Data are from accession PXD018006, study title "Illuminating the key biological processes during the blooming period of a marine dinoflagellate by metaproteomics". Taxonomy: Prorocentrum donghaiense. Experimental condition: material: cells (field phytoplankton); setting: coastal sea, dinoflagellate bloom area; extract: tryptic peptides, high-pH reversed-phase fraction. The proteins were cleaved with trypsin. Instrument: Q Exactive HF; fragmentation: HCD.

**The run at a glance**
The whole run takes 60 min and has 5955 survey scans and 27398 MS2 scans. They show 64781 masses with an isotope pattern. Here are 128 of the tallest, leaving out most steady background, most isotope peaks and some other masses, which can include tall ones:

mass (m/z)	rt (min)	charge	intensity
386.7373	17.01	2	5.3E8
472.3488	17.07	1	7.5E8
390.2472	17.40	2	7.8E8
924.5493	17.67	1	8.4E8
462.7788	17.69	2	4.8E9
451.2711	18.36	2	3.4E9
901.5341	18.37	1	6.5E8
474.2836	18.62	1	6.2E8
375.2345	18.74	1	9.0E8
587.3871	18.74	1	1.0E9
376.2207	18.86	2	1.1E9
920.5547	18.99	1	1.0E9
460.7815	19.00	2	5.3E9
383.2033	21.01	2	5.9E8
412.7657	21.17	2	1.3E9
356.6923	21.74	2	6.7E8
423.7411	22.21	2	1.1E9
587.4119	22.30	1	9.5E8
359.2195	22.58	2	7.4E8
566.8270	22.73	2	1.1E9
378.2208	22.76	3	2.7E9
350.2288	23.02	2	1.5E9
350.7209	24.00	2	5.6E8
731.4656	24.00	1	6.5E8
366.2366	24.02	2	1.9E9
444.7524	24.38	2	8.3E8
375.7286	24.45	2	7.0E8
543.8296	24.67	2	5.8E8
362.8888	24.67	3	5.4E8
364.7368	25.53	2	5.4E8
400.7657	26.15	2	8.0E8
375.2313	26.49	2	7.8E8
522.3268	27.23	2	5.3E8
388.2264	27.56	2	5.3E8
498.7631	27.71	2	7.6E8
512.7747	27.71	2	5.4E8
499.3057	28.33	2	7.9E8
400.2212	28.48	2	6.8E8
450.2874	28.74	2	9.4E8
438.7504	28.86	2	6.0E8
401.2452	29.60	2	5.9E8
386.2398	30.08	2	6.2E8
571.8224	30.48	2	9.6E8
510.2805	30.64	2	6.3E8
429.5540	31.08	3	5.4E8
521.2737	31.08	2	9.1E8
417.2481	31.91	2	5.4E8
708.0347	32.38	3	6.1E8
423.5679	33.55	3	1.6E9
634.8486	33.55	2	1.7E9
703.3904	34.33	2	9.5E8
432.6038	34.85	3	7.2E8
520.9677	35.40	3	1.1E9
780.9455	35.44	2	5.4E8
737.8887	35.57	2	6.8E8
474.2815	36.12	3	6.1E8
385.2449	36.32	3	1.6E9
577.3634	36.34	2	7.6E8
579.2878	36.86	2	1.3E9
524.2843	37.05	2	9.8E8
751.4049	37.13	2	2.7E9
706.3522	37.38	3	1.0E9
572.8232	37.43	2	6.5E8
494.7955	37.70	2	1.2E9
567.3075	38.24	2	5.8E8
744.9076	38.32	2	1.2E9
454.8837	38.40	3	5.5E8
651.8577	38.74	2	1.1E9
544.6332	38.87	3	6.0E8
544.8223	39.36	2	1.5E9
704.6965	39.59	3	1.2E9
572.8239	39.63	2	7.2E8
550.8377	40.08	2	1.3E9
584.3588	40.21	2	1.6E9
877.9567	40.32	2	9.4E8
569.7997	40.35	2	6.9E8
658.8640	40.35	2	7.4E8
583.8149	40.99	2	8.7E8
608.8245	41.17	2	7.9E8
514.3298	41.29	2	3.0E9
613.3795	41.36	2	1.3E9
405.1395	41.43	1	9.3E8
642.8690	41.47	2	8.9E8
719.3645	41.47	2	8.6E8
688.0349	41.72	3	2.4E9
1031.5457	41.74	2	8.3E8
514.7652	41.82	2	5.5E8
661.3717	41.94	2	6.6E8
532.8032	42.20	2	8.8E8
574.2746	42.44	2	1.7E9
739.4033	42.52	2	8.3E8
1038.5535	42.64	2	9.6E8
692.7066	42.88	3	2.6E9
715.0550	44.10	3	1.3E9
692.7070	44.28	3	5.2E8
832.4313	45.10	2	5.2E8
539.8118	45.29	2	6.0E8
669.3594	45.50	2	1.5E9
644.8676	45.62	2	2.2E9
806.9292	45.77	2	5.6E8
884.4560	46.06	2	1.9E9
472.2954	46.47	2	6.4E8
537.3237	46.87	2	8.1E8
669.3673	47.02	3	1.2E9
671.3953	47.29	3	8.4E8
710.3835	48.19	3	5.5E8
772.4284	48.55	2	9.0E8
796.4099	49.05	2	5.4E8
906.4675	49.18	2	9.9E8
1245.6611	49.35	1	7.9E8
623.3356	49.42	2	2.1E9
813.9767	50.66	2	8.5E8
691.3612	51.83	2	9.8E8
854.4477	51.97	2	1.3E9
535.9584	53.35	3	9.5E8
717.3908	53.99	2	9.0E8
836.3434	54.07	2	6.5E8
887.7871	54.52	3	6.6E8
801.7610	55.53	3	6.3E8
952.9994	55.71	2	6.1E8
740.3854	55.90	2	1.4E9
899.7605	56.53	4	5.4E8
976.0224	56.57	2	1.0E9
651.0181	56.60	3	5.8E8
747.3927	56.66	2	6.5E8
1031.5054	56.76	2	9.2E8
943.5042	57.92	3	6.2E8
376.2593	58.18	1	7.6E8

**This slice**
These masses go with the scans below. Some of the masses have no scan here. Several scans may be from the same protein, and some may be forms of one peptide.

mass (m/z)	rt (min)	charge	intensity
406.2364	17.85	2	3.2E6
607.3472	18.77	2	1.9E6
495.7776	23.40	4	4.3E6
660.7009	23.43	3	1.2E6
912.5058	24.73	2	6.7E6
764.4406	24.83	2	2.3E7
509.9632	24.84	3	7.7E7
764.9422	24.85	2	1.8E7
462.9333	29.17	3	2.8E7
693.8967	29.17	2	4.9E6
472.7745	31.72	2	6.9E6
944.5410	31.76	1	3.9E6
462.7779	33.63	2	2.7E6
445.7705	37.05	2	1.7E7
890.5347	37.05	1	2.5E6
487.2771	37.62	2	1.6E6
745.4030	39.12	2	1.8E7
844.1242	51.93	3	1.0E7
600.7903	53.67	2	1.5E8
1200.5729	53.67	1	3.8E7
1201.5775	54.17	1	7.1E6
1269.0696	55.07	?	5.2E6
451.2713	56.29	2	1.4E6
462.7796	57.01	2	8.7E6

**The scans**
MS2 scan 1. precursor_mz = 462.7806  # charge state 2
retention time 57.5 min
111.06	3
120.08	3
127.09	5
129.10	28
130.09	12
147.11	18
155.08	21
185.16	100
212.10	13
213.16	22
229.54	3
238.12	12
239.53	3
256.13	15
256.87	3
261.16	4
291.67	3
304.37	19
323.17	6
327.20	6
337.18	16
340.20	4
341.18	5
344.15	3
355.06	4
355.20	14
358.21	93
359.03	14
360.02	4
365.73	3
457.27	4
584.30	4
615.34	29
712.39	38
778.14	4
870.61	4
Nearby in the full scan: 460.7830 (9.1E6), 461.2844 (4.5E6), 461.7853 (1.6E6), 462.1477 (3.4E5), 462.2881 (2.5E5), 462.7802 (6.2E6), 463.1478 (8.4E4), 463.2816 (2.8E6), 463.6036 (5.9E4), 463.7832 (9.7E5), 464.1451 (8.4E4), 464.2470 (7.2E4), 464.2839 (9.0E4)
What it could be:
1) IVPGTVPNK | 99%
Source protein: Peridinin-chlorophyll a-binding protein (PCP, A0A2U8YM09, Prorocentrum donghaiense)
Annotation: y1 (147.11), y2 (261.16), y3 (358.21), y4 (457.27), y6 (615.34), y7 (712.39), b2 (213.16), y1-H2O (129.10), y1-NH3 (130.09), y3-H2O (340.20), y3-NH3 (341.18), a2 (185.16), internal PG-CO (127.09), internal PG (155.08), internal PN (212.10), internal PGT-H2O (238.12), internal PGT (256.13), internal VPGT (355.20)

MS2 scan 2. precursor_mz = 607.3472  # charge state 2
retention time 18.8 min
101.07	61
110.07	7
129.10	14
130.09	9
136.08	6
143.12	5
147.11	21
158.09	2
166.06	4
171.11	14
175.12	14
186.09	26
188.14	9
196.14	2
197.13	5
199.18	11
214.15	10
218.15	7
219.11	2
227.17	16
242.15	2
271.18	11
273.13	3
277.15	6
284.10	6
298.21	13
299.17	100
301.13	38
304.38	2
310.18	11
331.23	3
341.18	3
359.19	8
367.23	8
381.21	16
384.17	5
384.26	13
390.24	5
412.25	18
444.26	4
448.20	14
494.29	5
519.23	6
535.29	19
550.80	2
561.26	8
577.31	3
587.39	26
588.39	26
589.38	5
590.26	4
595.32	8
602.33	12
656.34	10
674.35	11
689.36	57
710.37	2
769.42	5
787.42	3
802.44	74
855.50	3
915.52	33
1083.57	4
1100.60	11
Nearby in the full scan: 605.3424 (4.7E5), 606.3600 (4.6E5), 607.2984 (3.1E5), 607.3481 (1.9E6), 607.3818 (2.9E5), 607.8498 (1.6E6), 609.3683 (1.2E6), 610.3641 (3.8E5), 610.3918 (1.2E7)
What it could be:
1) IGQIISSRPDK | 99%
Source protein: ABC1 atypical kinase-like domain-containing protein (PCOR1329_LOCUS18099, A0ABN9R6Q2, Prorocentrum cordatum)
Annotation: y1 (147.11), y3 (359.19), y5 (602.33), y6 (689.36), y7 (802.44), y8 (915.52), y10 (1100.60), y10++ (550.80), b2 (171.11), b3 (299.17), b4 (412.25), b8 (855.50), y1-H2O (129.10), y1-NH3 (130.09), y3-H2O (341.18), y10-NH3 (1083.57), a2 (143.12), a3 (271.18), a4 (384.26), internal GQ-CO (158.09), internal GQ (186.09), internal II-CO (199.18), internal QI-CO (214.15), internal II (227.17), internal QI (242.15), internal ISSR (444.26), immonium Q (101.07)

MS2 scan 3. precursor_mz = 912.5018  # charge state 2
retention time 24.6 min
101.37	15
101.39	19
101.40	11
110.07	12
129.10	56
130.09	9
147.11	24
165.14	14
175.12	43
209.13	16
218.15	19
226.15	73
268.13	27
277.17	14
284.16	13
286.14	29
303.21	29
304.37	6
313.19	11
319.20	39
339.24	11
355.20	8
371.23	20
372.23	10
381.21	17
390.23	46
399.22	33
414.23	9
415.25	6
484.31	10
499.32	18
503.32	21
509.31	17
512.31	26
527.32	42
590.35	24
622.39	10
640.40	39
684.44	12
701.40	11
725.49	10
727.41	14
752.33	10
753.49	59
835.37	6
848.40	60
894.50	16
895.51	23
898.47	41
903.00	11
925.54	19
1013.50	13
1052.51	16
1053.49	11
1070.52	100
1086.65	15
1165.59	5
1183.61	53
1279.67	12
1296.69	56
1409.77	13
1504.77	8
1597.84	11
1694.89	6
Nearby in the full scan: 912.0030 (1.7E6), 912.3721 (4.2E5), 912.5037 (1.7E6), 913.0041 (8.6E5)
What it could be:
1) KPSTILIGDGNHSLATAK selected as M+1 | 99%
Source protein: DUF1015 domain-containing protein (PCOR1329_LOCUS25043, A0ABN9S343, Prorocentrum cordatum)
Annotation: y1 (147.11), y2 (218.15), y3 (319.20), y4 (390.23), y5 (503.32), y6 (590.35), y7 (727.41), y9 (898.47), y10 (1013.50), y11 (1070.52), y12 (1183.61), y13 (1296.69), y14 (1409.77), b2 (226.15), b3 (313.19), b4 (414.23), b5 (527.32), b6 (640.40), b7 (753.49), y1-H2O (129.10), y1-NH3 (130.09), y4-H2O (372.23), y11-H2O (1052.51), y11-NH3 (1053.49), y12-H2O (1165.59), y13-NH3 (1279.67), b2-NH3 (209.13), b5-H2O (509.31), b6-H2O (622.39), a5 (499.32), a7 (725.49), parent-H2O++ (903.00), internal PST-H2O (268.13), internal PST (286.14), internal PSTI (399.22), internal STIL (415.25), internal PSTIL (512.31), immonium H (110.07)

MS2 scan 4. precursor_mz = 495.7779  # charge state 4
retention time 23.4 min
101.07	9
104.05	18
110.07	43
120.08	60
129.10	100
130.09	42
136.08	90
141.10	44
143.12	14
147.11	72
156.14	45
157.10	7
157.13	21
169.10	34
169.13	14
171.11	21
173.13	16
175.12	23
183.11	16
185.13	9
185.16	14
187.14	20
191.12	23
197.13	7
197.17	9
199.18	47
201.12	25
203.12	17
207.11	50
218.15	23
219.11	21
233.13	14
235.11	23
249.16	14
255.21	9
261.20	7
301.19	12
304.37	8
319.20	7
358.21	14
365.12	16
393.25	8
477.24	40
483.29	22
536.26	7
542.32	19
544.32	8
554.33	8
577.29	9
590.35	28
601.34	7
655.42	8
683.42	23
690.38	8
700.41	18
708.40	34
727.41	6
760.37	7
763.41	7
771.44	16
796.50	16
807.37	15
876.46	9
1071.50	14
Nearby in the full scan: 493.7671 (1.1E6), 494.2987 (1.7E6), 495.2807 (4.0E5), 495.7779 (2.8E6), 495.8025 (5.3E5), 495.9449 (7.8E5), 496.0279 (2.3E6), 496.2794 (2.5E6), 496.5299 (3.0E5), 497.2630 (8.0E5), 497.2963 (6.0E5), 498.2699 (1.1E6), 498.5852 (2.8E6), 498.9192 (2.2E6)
What it could be:
1) RKPSTILIGDGN[+0.9840]HSLATAK | 90%
Source protein: DUF1015 domain-containing protein (PCOR1329_LOCUS25043, A0ABN9S343, Prorocentrum cordatum)
Annotation: y1 (147.11), y2 (218.15), y3 (319.20), y6 (590.35), y7 (727.41), y11 (1071.50), y11++ (536.26), b6 (683.42), b7 (796.50), y1-H2O (129.10), y1-NH3 (130.09), y2-NH3 (201.12), y3-H2O (301.19), a6 (655.42), immonium H (110.07)

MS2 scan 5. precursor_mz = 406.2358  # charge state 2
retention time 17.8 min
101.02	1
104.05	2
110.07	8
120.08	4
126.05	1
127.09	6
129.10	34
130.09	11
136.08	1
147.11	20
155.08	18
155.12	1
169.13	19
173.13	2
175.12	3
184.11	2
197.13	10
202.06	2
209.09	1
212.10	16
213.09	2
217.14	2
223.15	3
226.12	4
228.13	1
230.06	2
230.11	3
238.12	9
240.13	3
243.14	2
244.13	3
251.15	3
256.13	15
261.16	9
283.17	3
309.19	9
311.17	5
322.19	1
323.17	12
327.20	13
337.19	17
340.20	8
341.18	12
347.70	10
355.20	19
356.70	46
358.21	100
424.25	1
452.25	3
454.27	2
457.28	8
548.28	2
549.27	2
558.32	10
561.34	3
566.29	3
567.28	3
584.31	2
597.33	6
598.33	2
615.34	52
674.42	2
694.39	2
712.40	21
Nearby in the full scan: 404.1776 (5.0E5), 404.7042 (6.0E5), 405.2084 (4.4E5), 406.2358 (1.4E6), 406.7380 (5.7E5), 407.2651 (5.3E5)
Compared with scan 1, the neutral mass is about 113.09 Da lighter. Recurring here: that scan's y1, y2, y3, y4, y6 and y7.
What it could be:
1) VPGTVPNK | 99%
Source protein: Peridinin-chlorophyll a-binding protein (PCP, A0A2U8YM09, Prorocentrum donghaiense)
Annotation: y1 (147.11), y2 (261.16), y3 (358.21), y4 (457.28), y5 (558.32), y6 (615.34), y7 (712.40), y7++ (356.70), b2 (197.13), b4 (355.20), b5 (454.27), y1-H2O (129.10), y1-NH3 (130.09), y2-H2O (243.14), y2-NH3 (244.13), y3-H2O (340.20), y3-NH3 (341.18), y6-H2O (597.33), y7-H2O (694.39), y7-H2O++ (347.70), b4-H2O (337.19), a2 (169.13), a4 (327.20), internal PG-CO (127.09), internal PG (155.08), internal PN-CO (184.11), internal PN (212.10), internal PGT-H2O (238.12), internal PGT (256.13), internal VPN (311.17), internal PGTVP (452.25), internal PGTVPN (566.29)

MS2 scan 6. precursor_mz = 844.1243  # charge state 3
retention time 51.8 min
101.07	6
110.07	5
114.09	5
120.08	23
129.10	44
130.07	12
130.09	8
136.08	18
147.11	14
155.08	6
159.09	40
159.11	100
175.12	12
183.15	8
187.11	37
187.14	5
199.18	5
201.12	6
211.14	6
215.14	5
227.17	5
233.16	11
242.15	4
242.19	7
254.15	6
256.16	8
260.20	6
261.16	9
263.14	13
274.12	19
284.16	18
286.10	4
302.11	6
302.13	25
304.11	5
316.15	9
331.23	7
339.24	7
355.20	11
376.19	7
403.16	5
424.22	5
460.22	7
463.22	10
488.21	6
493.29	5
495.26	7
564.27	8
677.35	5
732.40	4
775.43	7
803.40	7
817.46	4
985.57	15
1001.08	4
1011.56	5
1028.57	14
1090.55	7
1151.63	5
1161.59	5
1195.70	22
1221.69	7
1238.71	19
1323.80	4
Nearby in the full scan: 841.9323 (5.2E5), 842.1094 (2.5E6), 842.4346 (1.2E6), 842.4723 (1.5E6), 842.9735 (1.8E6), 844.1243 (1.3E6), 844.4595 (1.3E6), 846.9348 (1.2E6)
What it could be:
1) SVDWTSDIFIKPLPGVSAK[+43.0058]DALK | 25%
Source protein: Peridinin-chlorophyll a-binding protein (PCP, A0A2U8YM09, Prorocentrum donghaiense), if the peptide is right
Annotation: y1 (147.11), y2 (260.20), y3 (331.23), y7 (775.43), y10 (1028.57), y12 (1238.71), b2 (187.11), b3 (302.13), b4 (488.21), y1-H2O (129.10), y1-NH3 (130.09), y2-H2O (242.19), y10-NH3 (1011.56), y12-NH3 (1221.69), a2 (159.11), a4 (460.22), internal PG (155.08), internal PL-CO (183.15), internal PL (211.14), internal IF-CO (233.16), internal PGV (254.15), internal IF (261.16), internal TSD-H2O (286.10), internal TSD (304.11), internal SDI (316.15), internal IKP (339.24), internal DIF (376.19), internal SDIF (463.22), immonium F (120.08), immonium W (159.09)

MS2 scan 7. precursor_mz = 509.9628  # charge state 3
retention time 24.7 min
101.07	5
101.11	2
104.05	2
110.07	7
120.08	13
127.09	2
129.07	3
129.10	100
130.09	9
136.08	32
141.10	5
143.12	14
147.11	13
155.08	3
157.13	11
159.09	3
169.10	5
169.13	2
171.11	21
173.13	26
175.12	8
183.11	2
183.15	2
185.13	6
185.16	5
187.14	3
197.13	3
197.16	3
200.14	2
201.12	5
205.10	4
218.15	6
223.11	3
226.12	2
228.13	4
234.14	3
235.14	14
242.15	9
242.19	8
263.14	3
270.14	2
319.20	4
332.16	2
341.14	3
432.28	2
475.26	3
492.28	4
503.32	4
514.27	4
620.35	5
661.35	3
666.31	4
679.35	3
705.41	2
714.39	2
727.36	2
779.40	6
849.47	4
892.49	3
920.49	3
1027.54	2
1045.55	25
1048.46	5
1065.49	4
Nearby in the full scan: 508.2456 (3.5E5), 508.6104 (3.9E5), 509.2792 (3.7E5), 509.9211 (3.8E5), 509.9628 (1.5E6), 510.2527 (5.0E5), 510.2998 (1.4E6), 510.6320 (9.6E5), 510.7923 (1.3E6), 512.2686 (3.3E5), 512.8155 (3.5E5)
What it could be:
1) LGAIKPGADTTALTAK | 99%
Source protein: ABC1 atypical kinase-like domain-containing protein (PCOR1329_LOCUS18099, A0ABN9R6Q2, Prorocentrum cordatum)
Annotation: y1 (147.11), y2 (218.15), y3 (319.20), y4 (432.28), y5 (503.32), y7 (705.41), y11 (1045.55), b2 (171.11), b3 (242.15), y1-H2O (129.10), y1-NH3 (130.09), y2-H2O (200.14), y2-NH3 (201.12), y11-H2O (1027.54), y11-H2O++ (514.27), a2 (143.12), internal PGA (226.12), internal PGAD (341.14), immonium K (101.11)

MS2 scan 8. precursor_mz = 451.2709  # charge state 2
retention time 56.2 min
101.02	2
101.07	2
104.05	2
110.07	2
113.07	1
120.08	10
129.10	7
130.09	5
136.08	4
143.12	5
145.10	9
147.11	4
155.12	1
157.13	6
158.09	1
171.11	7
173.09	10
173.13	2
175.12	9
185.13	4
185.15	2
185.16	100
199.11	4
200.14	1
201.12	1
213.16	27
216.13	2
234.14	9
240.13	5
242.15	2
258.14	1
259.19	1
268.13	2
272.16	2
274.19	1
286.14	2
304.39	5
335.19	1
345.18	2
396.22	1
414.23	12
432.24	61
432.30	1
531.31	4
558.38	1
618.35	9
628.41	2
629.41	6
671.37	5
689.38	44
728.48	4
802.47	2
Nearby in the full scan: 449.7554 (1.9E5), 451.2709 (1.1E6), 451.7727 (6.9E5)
What it could be:
1) VIASVPTSK | 99%
Source protein: Peridinin-chlorophyll a-binding protein (PCP, A0A2U8YM09, Prorocentrum donghaiense)
Annotation: y1 (147.11), y2 (234.14), y3 (335.19), y4 (432.24), y5 (531.31), y6 (618.35), y7 (689.38), y8 (802.47), b2 (213.16), y1-H2O (129.10), y1-NH3 (130.09), y2-H2O (216.13), y4-H2O (414.23), y7-H2O (671.37), a2 (185.16), internal IA-CO (157.13), internal PT-CO (171.11), internal IA (185.13), internal PT (199.11), internal ASV-H2O (240.13), internal ASV (258.14), internal PTS-H2O (268.13), internal IAS (272.16), internal PTS (286.14)

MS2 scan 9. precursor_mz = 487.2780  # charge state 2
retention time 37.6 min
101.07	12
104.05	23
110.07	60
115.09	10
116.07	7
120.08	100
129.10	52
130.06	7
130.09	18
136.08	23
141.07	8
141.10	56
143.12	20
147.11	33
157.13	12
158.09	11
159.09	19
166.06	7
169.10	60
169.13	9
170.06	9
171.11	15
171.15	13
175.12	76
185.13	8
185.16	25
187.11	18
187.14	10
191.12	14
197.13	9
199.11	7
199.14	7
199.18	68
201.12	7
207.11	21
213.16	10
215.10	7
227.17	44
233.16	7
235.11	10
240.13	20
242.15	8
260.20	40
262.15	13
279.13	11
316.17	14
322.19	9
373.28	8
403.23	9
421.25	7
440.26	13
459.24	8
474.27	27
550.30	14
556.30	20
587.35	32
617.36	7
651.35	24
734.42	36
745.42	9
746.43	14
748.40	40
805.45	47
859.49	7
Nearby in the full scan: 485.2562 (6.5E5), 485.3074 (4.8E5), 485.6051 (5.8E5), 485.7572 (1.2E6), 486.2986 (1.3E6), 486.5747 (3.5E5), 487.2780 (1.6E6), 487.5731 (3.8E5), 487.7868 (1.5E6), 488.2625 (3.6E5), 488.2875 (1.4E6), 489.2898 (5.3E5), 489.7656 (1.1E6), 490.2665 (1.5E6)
What it could be:
1) APAFLALDR | 99%
Source protein: DUF1015 domain-containing protein (PCOR1329_LOCUS25043, A0ABN9S343, Prorocentrum cordatum)
Annotation: y1 (175.12), y3 (403.23), y4 (474.27), y5 (587.35), y6 (734.42), y7 (805.45), b2 (169.10), b3 (240.13), y1-NH3 (158.09), a2 (141.10), internal PAF (316.17), immonium F (120.08)

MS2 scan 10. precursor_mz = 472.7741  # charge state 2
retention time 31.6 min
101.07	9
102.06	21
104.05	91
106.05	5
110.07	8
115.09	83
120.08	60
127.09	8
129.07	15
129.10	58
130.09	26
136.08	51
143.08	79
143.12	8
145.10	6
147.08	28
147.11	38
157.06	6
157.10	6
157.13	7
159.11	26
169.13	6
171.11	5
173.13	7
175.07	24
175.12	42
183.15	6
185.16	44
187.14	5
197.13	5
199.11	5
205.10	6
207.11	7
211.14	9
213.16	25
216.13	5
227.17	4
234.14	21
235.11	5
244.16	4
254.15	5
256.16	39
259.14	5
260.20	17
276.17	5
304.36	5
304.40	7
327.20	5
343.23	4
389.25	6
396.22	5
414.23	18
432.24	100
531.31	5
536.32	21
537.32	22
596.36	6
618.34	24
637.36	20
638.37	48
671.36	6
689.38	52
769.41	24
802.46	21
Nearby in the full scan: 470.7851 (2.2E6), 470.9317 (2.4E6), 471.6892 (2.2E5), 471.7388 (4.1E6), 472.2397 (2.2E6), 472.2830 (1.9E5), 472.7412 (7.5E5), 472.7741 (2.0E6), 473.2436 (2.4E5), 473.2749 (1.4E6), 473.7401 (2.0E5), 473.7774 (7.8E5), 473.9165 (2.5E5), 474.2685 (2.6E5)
Against scan 8, this peptide measures about 43.01 Da heavier. Recurring here: scan 8's y1, y2, y4, y5, y6, y7 and y8. Moved by the same mass: scan 8's b2 to 256.16.
What it could be:
1) [+43.0058]-VIASVPTSK | 90%
Source protein: Peridinin-chlorophyll a-binding protein (PCP, A0A2U8YM09, Prorocentrum donghaiense)
Annotation: y1 (147.11), y2 (234.14), y4 (432.24), y5 (531.31), y6 (618.34), y7 (689.38), y8 (802.46), b1 (143.08), b2 (256.16), b3 (327.20), b4 (414.23), y1-H2O (129.10), y1-NH3 (130.09), y2-H2O (216.13), y7-H2O (671.36), b4-H2O (396.22), a1 (115.09)

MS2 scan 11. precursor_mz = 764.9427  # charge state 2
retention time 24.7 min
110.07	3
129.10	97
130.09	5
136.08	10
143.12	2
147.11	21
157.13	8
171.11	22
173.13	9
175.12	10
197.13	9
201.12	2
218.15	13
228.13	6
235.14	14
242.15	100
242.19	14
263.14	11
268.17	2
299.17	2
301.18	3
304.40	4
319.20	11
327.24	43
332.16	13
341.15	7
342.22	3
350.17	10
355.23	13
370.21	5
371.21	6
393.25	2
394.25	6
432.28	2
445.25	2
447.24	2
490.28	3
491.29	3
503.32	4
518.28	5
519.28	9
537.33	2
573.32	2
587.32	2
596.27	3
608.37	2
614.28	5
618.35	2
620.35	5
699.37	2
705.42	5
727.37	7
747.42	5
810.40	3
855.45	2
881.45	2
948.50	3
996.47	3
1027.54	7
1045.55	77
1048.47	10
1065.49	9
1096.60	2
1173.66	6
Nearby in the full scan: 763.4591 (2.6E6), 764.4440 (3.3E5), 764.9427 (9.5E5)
What it could be:
1) LGAIKPGADTTALTAK selected as M+1 | 99%
Source protein: ABC1 atypical kinase-like domain-containing protein (PCOR1329_LOCUS18099, A0ABN9R6Q2, Prorocentrum cordatum)
Annotation: y1 (147.11), y2 (218.15), y3 (319.20), y4 (432.28), y5 (503.32), y7 (705.42), y10 (948.50), y11 (1045.55), y12 (1173.66), y12++ (587.32), b2 (171.11), b3 (242.15), b4 (355.23), b12 (1096.60), y1-H2O (129.10), y1-NH3 (130.09), y2-NH3 (201.12), y3-H2O (301.18), y11-H2O (1027.54), a2 (143.12), a4 (327.24), internal IK (242.19), internal PGAD (341.15)

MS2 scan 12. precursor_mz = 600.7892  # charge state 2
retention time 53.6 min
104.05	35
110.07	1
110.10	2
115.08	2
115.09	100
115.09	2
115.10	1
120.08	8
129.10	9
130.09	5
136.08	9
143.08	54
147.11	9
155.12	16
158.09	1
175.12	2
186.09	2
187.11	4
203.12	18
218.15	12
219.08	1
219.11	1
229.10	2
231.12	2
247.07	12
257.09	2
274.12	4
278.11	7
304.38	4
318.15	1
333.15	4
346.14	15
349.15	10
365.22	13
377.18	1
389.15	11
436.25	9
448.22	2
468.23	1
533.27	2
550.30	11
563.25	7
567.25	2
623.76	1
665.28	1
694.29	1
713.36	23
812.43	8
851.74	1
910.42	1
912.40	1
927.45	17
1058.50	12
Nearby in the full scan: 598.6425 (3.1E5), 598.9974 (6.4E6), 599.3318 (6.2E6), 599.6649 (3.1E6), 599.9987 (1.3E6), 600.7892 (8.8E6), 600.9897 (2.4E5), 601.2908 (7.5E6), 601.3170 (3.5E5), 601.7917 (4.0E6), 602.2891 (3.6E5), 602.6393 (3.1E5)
What it could be:
1) [+43.0058]-VMDVYNAFAK | 85%
Source protein: Peridinin-chlorophyll a-binding protein (PCP, A0A2U8YM09, Prorocentrum donghaiense)
Annotation: y1 (147.11), y2 (218.15), y3 (365.22), y4 (436.25), y5 (550.30), y6 (713.36), y7 (812.43), y8 (927.45), y9 (1058.50), b1 (143.08), b2 (274.12), b3 (389.15), y1-H2O (129.10), y1-NH3 (130.09), y5-NH3 (533.27), y8-NH3 (910.42), a1 (115.09), internal NA-CO (158.09), internal NA (186.09), internal MD-CO (219.08), internal AF (219.11), internal MD (247.07), internal YN (278.11), internal NAF (333.15), internal MDV (346.14), internal YNA (349.15), internal VYN (377.18), internal VYNA (448.22), immonium M (104.05), immonium F (120.08), immonium Y (136.08)

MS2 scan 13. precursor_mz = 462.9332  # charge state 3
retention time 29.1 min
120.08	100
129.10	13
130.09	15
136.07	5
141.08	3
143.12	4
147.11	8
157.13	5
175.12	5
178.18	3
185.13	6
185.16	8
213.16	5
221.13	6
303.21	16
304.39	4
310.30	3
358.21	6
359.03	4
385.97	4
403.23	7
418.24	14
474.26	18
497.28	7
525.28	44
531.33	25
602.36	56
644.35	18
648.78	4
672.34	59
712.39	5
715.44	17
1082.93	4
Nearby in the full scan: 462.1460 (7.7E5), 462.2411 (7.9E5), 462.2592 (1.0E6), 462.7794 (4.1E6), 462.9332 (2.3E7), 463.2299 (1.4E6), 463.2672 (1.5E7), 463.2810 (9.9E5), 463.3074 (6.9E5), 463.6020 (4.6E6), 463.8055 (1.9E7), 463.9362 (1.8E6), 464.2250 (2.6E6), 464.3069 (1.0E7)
What it could be:
1) ERAPAFLALDRK | 99%
Source protein: DUF1015 domain-containing protein (PCOR1329_LOCUS25043, A0ABN9S343, Prorocentrum cordatum)
Annotation: y1 (147.11), y2 (303.21), y3 (418.24), y4 (531.33), y5 (602.36), y6 (715.44), b5 (525.28), b6 (672.34), y1-H2O (129.10), y1-NH3 (130.09), a5 (497.28), a6 (644.35), internal LA-CO (157.13), internal LA (185.13), immonium F (120.08)

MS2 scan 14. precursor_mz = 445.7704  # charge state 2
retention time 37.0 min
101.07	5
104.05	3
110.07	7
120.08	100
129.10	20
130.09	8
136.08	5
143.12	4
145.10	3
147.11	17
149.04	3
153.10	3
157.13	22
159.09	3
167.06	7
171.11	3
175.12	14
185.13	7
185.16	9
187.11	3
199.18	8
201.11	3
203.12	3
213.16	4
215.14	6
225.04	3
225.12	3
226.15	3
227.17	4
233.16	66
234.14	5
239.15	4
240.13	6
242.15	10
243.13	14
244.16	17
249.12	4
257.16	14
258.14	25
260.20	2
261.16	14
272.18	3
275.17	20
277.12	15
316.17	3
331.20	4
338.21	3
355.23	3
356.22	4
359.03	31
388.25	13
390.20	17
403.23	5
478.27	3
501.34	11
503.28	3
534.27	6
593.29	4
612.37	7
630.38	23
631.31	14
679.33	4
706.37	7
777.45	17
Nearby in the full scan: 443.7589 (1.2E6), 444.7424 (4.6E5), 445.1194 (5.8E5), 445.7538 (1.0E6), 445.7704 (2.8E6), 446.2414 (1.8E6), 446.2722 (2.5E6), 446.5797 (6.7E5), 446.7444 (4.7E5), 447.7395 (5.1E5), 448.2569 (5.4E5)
What it could be:
1) LFELLQK | 95%
Source protein: Clusterin-associated protein 1 (PCOR1329_LOCUS16937, A0ABN9R1Y2, Prorocentrum cordatum)
Annotation: y1 (147.11), y2 (275.17), y3 (388.25), y4 (501.34), y5 (630.38), y6 (777.45), b2 (261.16), b3 (390.20), b4 (503.28), y1-H2O (129.10), y1-NH3 (130.09), y2-H2O (257.16), y2-NH3 (258.14), y5-H2O (612.37), a2 (233.16), internal LL-CO (199.18), internal EL-CO (215.14), internal EL-H2O (225.12), internal LL (227.17), internal LQ (242.15), internal EL (243.13), internal FE-CO (249.12), internal FE (277.12), internal ELL-H2O (338.21), internal LLQ (355.23), internal ELL (356.22), immonium Q (101.07), immonium F (120.08)

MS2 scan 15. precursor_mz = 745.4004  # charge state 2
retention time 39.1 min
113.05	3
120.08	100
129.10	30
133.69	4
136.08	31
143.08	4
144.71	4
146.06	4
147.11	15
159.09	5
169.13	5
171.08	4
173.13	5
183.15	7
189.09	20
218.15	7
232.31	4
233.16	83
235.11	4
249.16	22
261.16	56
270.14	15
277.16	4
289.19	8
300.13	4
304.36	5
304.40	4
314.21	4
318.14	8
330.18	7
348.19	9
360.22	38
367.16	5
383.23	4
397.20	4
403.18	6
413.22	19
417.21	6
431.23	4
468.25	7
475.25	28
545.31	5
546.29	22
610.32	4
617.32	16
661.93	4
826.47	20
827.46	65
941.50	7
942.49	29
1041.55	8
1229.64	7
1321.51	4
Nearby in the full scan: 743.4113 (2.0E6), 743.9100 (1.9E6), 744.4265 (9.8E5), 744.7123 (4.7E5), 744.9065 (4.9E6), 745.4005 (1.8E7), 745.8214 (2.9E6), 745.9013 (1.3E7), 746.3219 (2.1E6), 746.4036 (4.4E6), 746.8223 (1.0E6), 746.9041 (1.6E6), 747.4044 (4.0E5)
What it could be:
1) LFSTVDPLAAN[+0.9840]AAAK | 99%
Source protein: Peridinin-chlorophyll a-binding protein (PCP, A0A2U8YM09, Prorocentrum donghaiense)
Annotation: y1 (147.11), y2 (218.15), y3 (289.19), y4 (360.22), y5 (475.25), y6 (546.29), y7 (617.32), y9 (827.46), y10 (942.49), y11 (1041.55), y13 (1229.64), b2 (261.16), b3 (348.19), y1-H2O (129.10), b3-H2O (330.18), b4-H2O (431.23), a2 (233.16), internal AA (143.08), internal ST-H2O (171.08), internal ST (189.09), internal FS (235.11), internal STVD (403.18), internal PLAAN[+0.9840] (468.25), immonium F (120.08)

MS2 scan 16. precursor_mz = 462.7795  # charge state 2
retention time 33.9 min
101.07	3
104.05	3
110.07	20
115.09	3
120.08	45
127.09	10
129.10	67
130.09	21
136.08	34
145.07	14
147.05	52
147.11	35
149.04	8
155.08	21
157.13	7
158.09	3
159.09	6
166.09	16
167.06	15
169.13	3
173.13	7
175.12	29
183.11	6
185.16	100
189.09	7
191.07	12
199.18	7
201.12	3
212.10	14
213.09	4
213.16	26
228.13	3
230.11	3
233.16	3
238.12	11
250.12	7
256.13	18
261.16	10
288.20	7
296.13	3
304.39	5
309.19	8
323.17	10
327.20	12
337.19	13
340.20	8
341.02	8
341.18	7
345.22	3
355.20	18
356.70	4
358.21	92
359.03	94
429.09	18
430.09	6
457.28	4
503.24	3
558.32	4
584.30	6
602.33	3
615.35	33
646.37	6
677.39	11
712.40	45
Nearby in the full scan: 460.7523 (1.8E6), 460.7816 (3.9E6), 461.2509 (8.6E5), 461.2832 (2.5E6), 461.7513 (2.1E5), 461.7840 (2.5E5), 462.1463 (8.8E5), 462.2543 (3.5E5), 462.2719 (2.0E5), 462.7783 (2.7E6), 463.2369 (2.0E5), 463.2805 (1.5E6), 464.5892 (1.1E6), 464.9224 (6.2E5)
Same precursor as scan 1, but 24 min earlier. Recurring here: scan 1's b2, y1, y2, y3, y4, y6 and y7.
What it could be:
1) IVPGTVPNK | 99%
Source protein: Peridinin-chlorophyll a-binding protein (PCP, A0A2U8YM09, Prorocentrum donghaiense)
Annotation: y1 (147.11), y2 (261.16), y3 (358.21), y4 (457.28), y5 (558.32), y6 (615.35), y7 (712.40), y7++ (356.70), b2 (213.16), y1-H2O (129.10), y1-NH3 (130.09), y3-H2O (340.20), y3-NH3 (341.18), a2 (185.16), internal PGT-H2O (238.12), internal PGT (256.13), internal VPGT (355.20)

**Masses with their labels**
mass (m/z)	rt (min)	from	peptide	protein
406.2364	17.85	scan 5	VPGTVPNK	PCP
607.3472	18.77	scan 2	IGQIISSRPDK	ABC1 atypical kinase-like domain-containing protein (A0ABN9R6Q2)
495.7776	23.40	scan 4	RKPSTILIGDGN[+0.9840]HSLATAK	DUF1015 domain-containing protein (A0ABN9S343)
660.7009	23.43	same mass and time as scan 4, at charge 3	RKPSTILIGDGN[+0.9840]HSLATAK	DUF1015 domain-containing protein (A0ABN9S343)
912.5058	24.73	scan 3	KPSTILIGDGNHSLATAK selected as M+1	DUF1015 domain-containing protein (A0ABN9S343)
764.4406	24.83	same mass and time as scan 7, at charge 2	LGAIKPGADTTALTAK	ABC1 atypical kinase-like domain-containing protein (A0ABN9R6Q2)
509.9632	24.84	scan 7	LGAIKPGADTTALTAK	ABC1 atypical kinase-like domain-containing protein (A0ABN9R6Q2)
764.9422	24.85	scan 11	LGAIKPGADTTALTAK selected as M+1	ABC1 atypical kinase-like domain-containing protein (A0ABN9R6Q2)
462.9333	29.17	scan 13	ERAPAFLALDRK	DUF1015 domain-containing protein (A0ABN9S343)
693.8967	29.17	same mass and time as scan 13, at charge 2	ERAPAFLALDRK	DUF1015 domain-containing protein (A0ABN9S343)
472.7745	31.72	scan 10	[+43.0058]-VIASVPTSK	PCP
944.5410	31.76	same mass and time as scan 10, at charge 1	[+43.0058]-VIASVPTSK	PCP
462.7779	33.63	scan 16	IVPGTVPNK	PCP
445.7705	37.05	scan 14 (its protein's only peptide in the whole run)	LFELLQK	Clusterin-associated protein 1 (A0ABN9R1Y2) (rests on one peptide)
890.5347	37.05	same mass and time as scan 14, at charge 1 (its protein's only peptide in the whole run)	LFELLQK	Clusterin-associated protein 1 (A0ABN9R1Y2) (rests on one peptide)
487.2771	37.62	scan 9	APAFLALDR	DUF1015 domain-containing protein (A0ABN9S343)
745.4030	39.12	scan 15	LFSTVDPLAAN[+0.9840]AAAK	PCP
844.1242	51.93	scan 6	SVDWTSDIFIKPLPGVSAK[+43.0058]DALK (only a guess)	PCP, if the peptide is right
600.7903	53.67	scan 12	[+43.0058]-VMDVYNAFAK	PCP
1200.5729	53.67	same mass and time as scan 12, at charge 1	[+43.0058]-VMDVYNAFAK	PCP
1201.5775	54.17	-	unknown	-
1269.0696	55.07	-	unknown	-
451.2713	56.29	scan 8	VIASVPTSK	PCP
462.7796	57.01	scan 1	IVPGTVPNK	PCP

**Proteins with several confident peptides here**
- Scans 1, 5, 8, 10, 12, 15 and 16: 5 peptides of Peridinin-chlorophyll a-binding protein (PCP, A0A2U8YM09, Prorocentrum donghaiense). These scans cover residues 310-352 of its 365 residues. Scan 6 may belong here too.
- Scans 2, 7 and 11: 2 peptides of ABC1 atypical kinase-like domain-containing protein (PCOR1329_LOCUS18099, A0ABN9R6Q2, Prorocentrum cordatum). These scans cover residues 75-85 and 346-361 of its 398 residues.
- Scans 3, 4, 9 and 13: 4 peptides of DUF1015 domain-containing protein (PCOR1329_LOCUS25043, A0ABN9S343, Prorocentrum cordatum). These scans cover residues 107-118 and 245-263 of its 442 residues.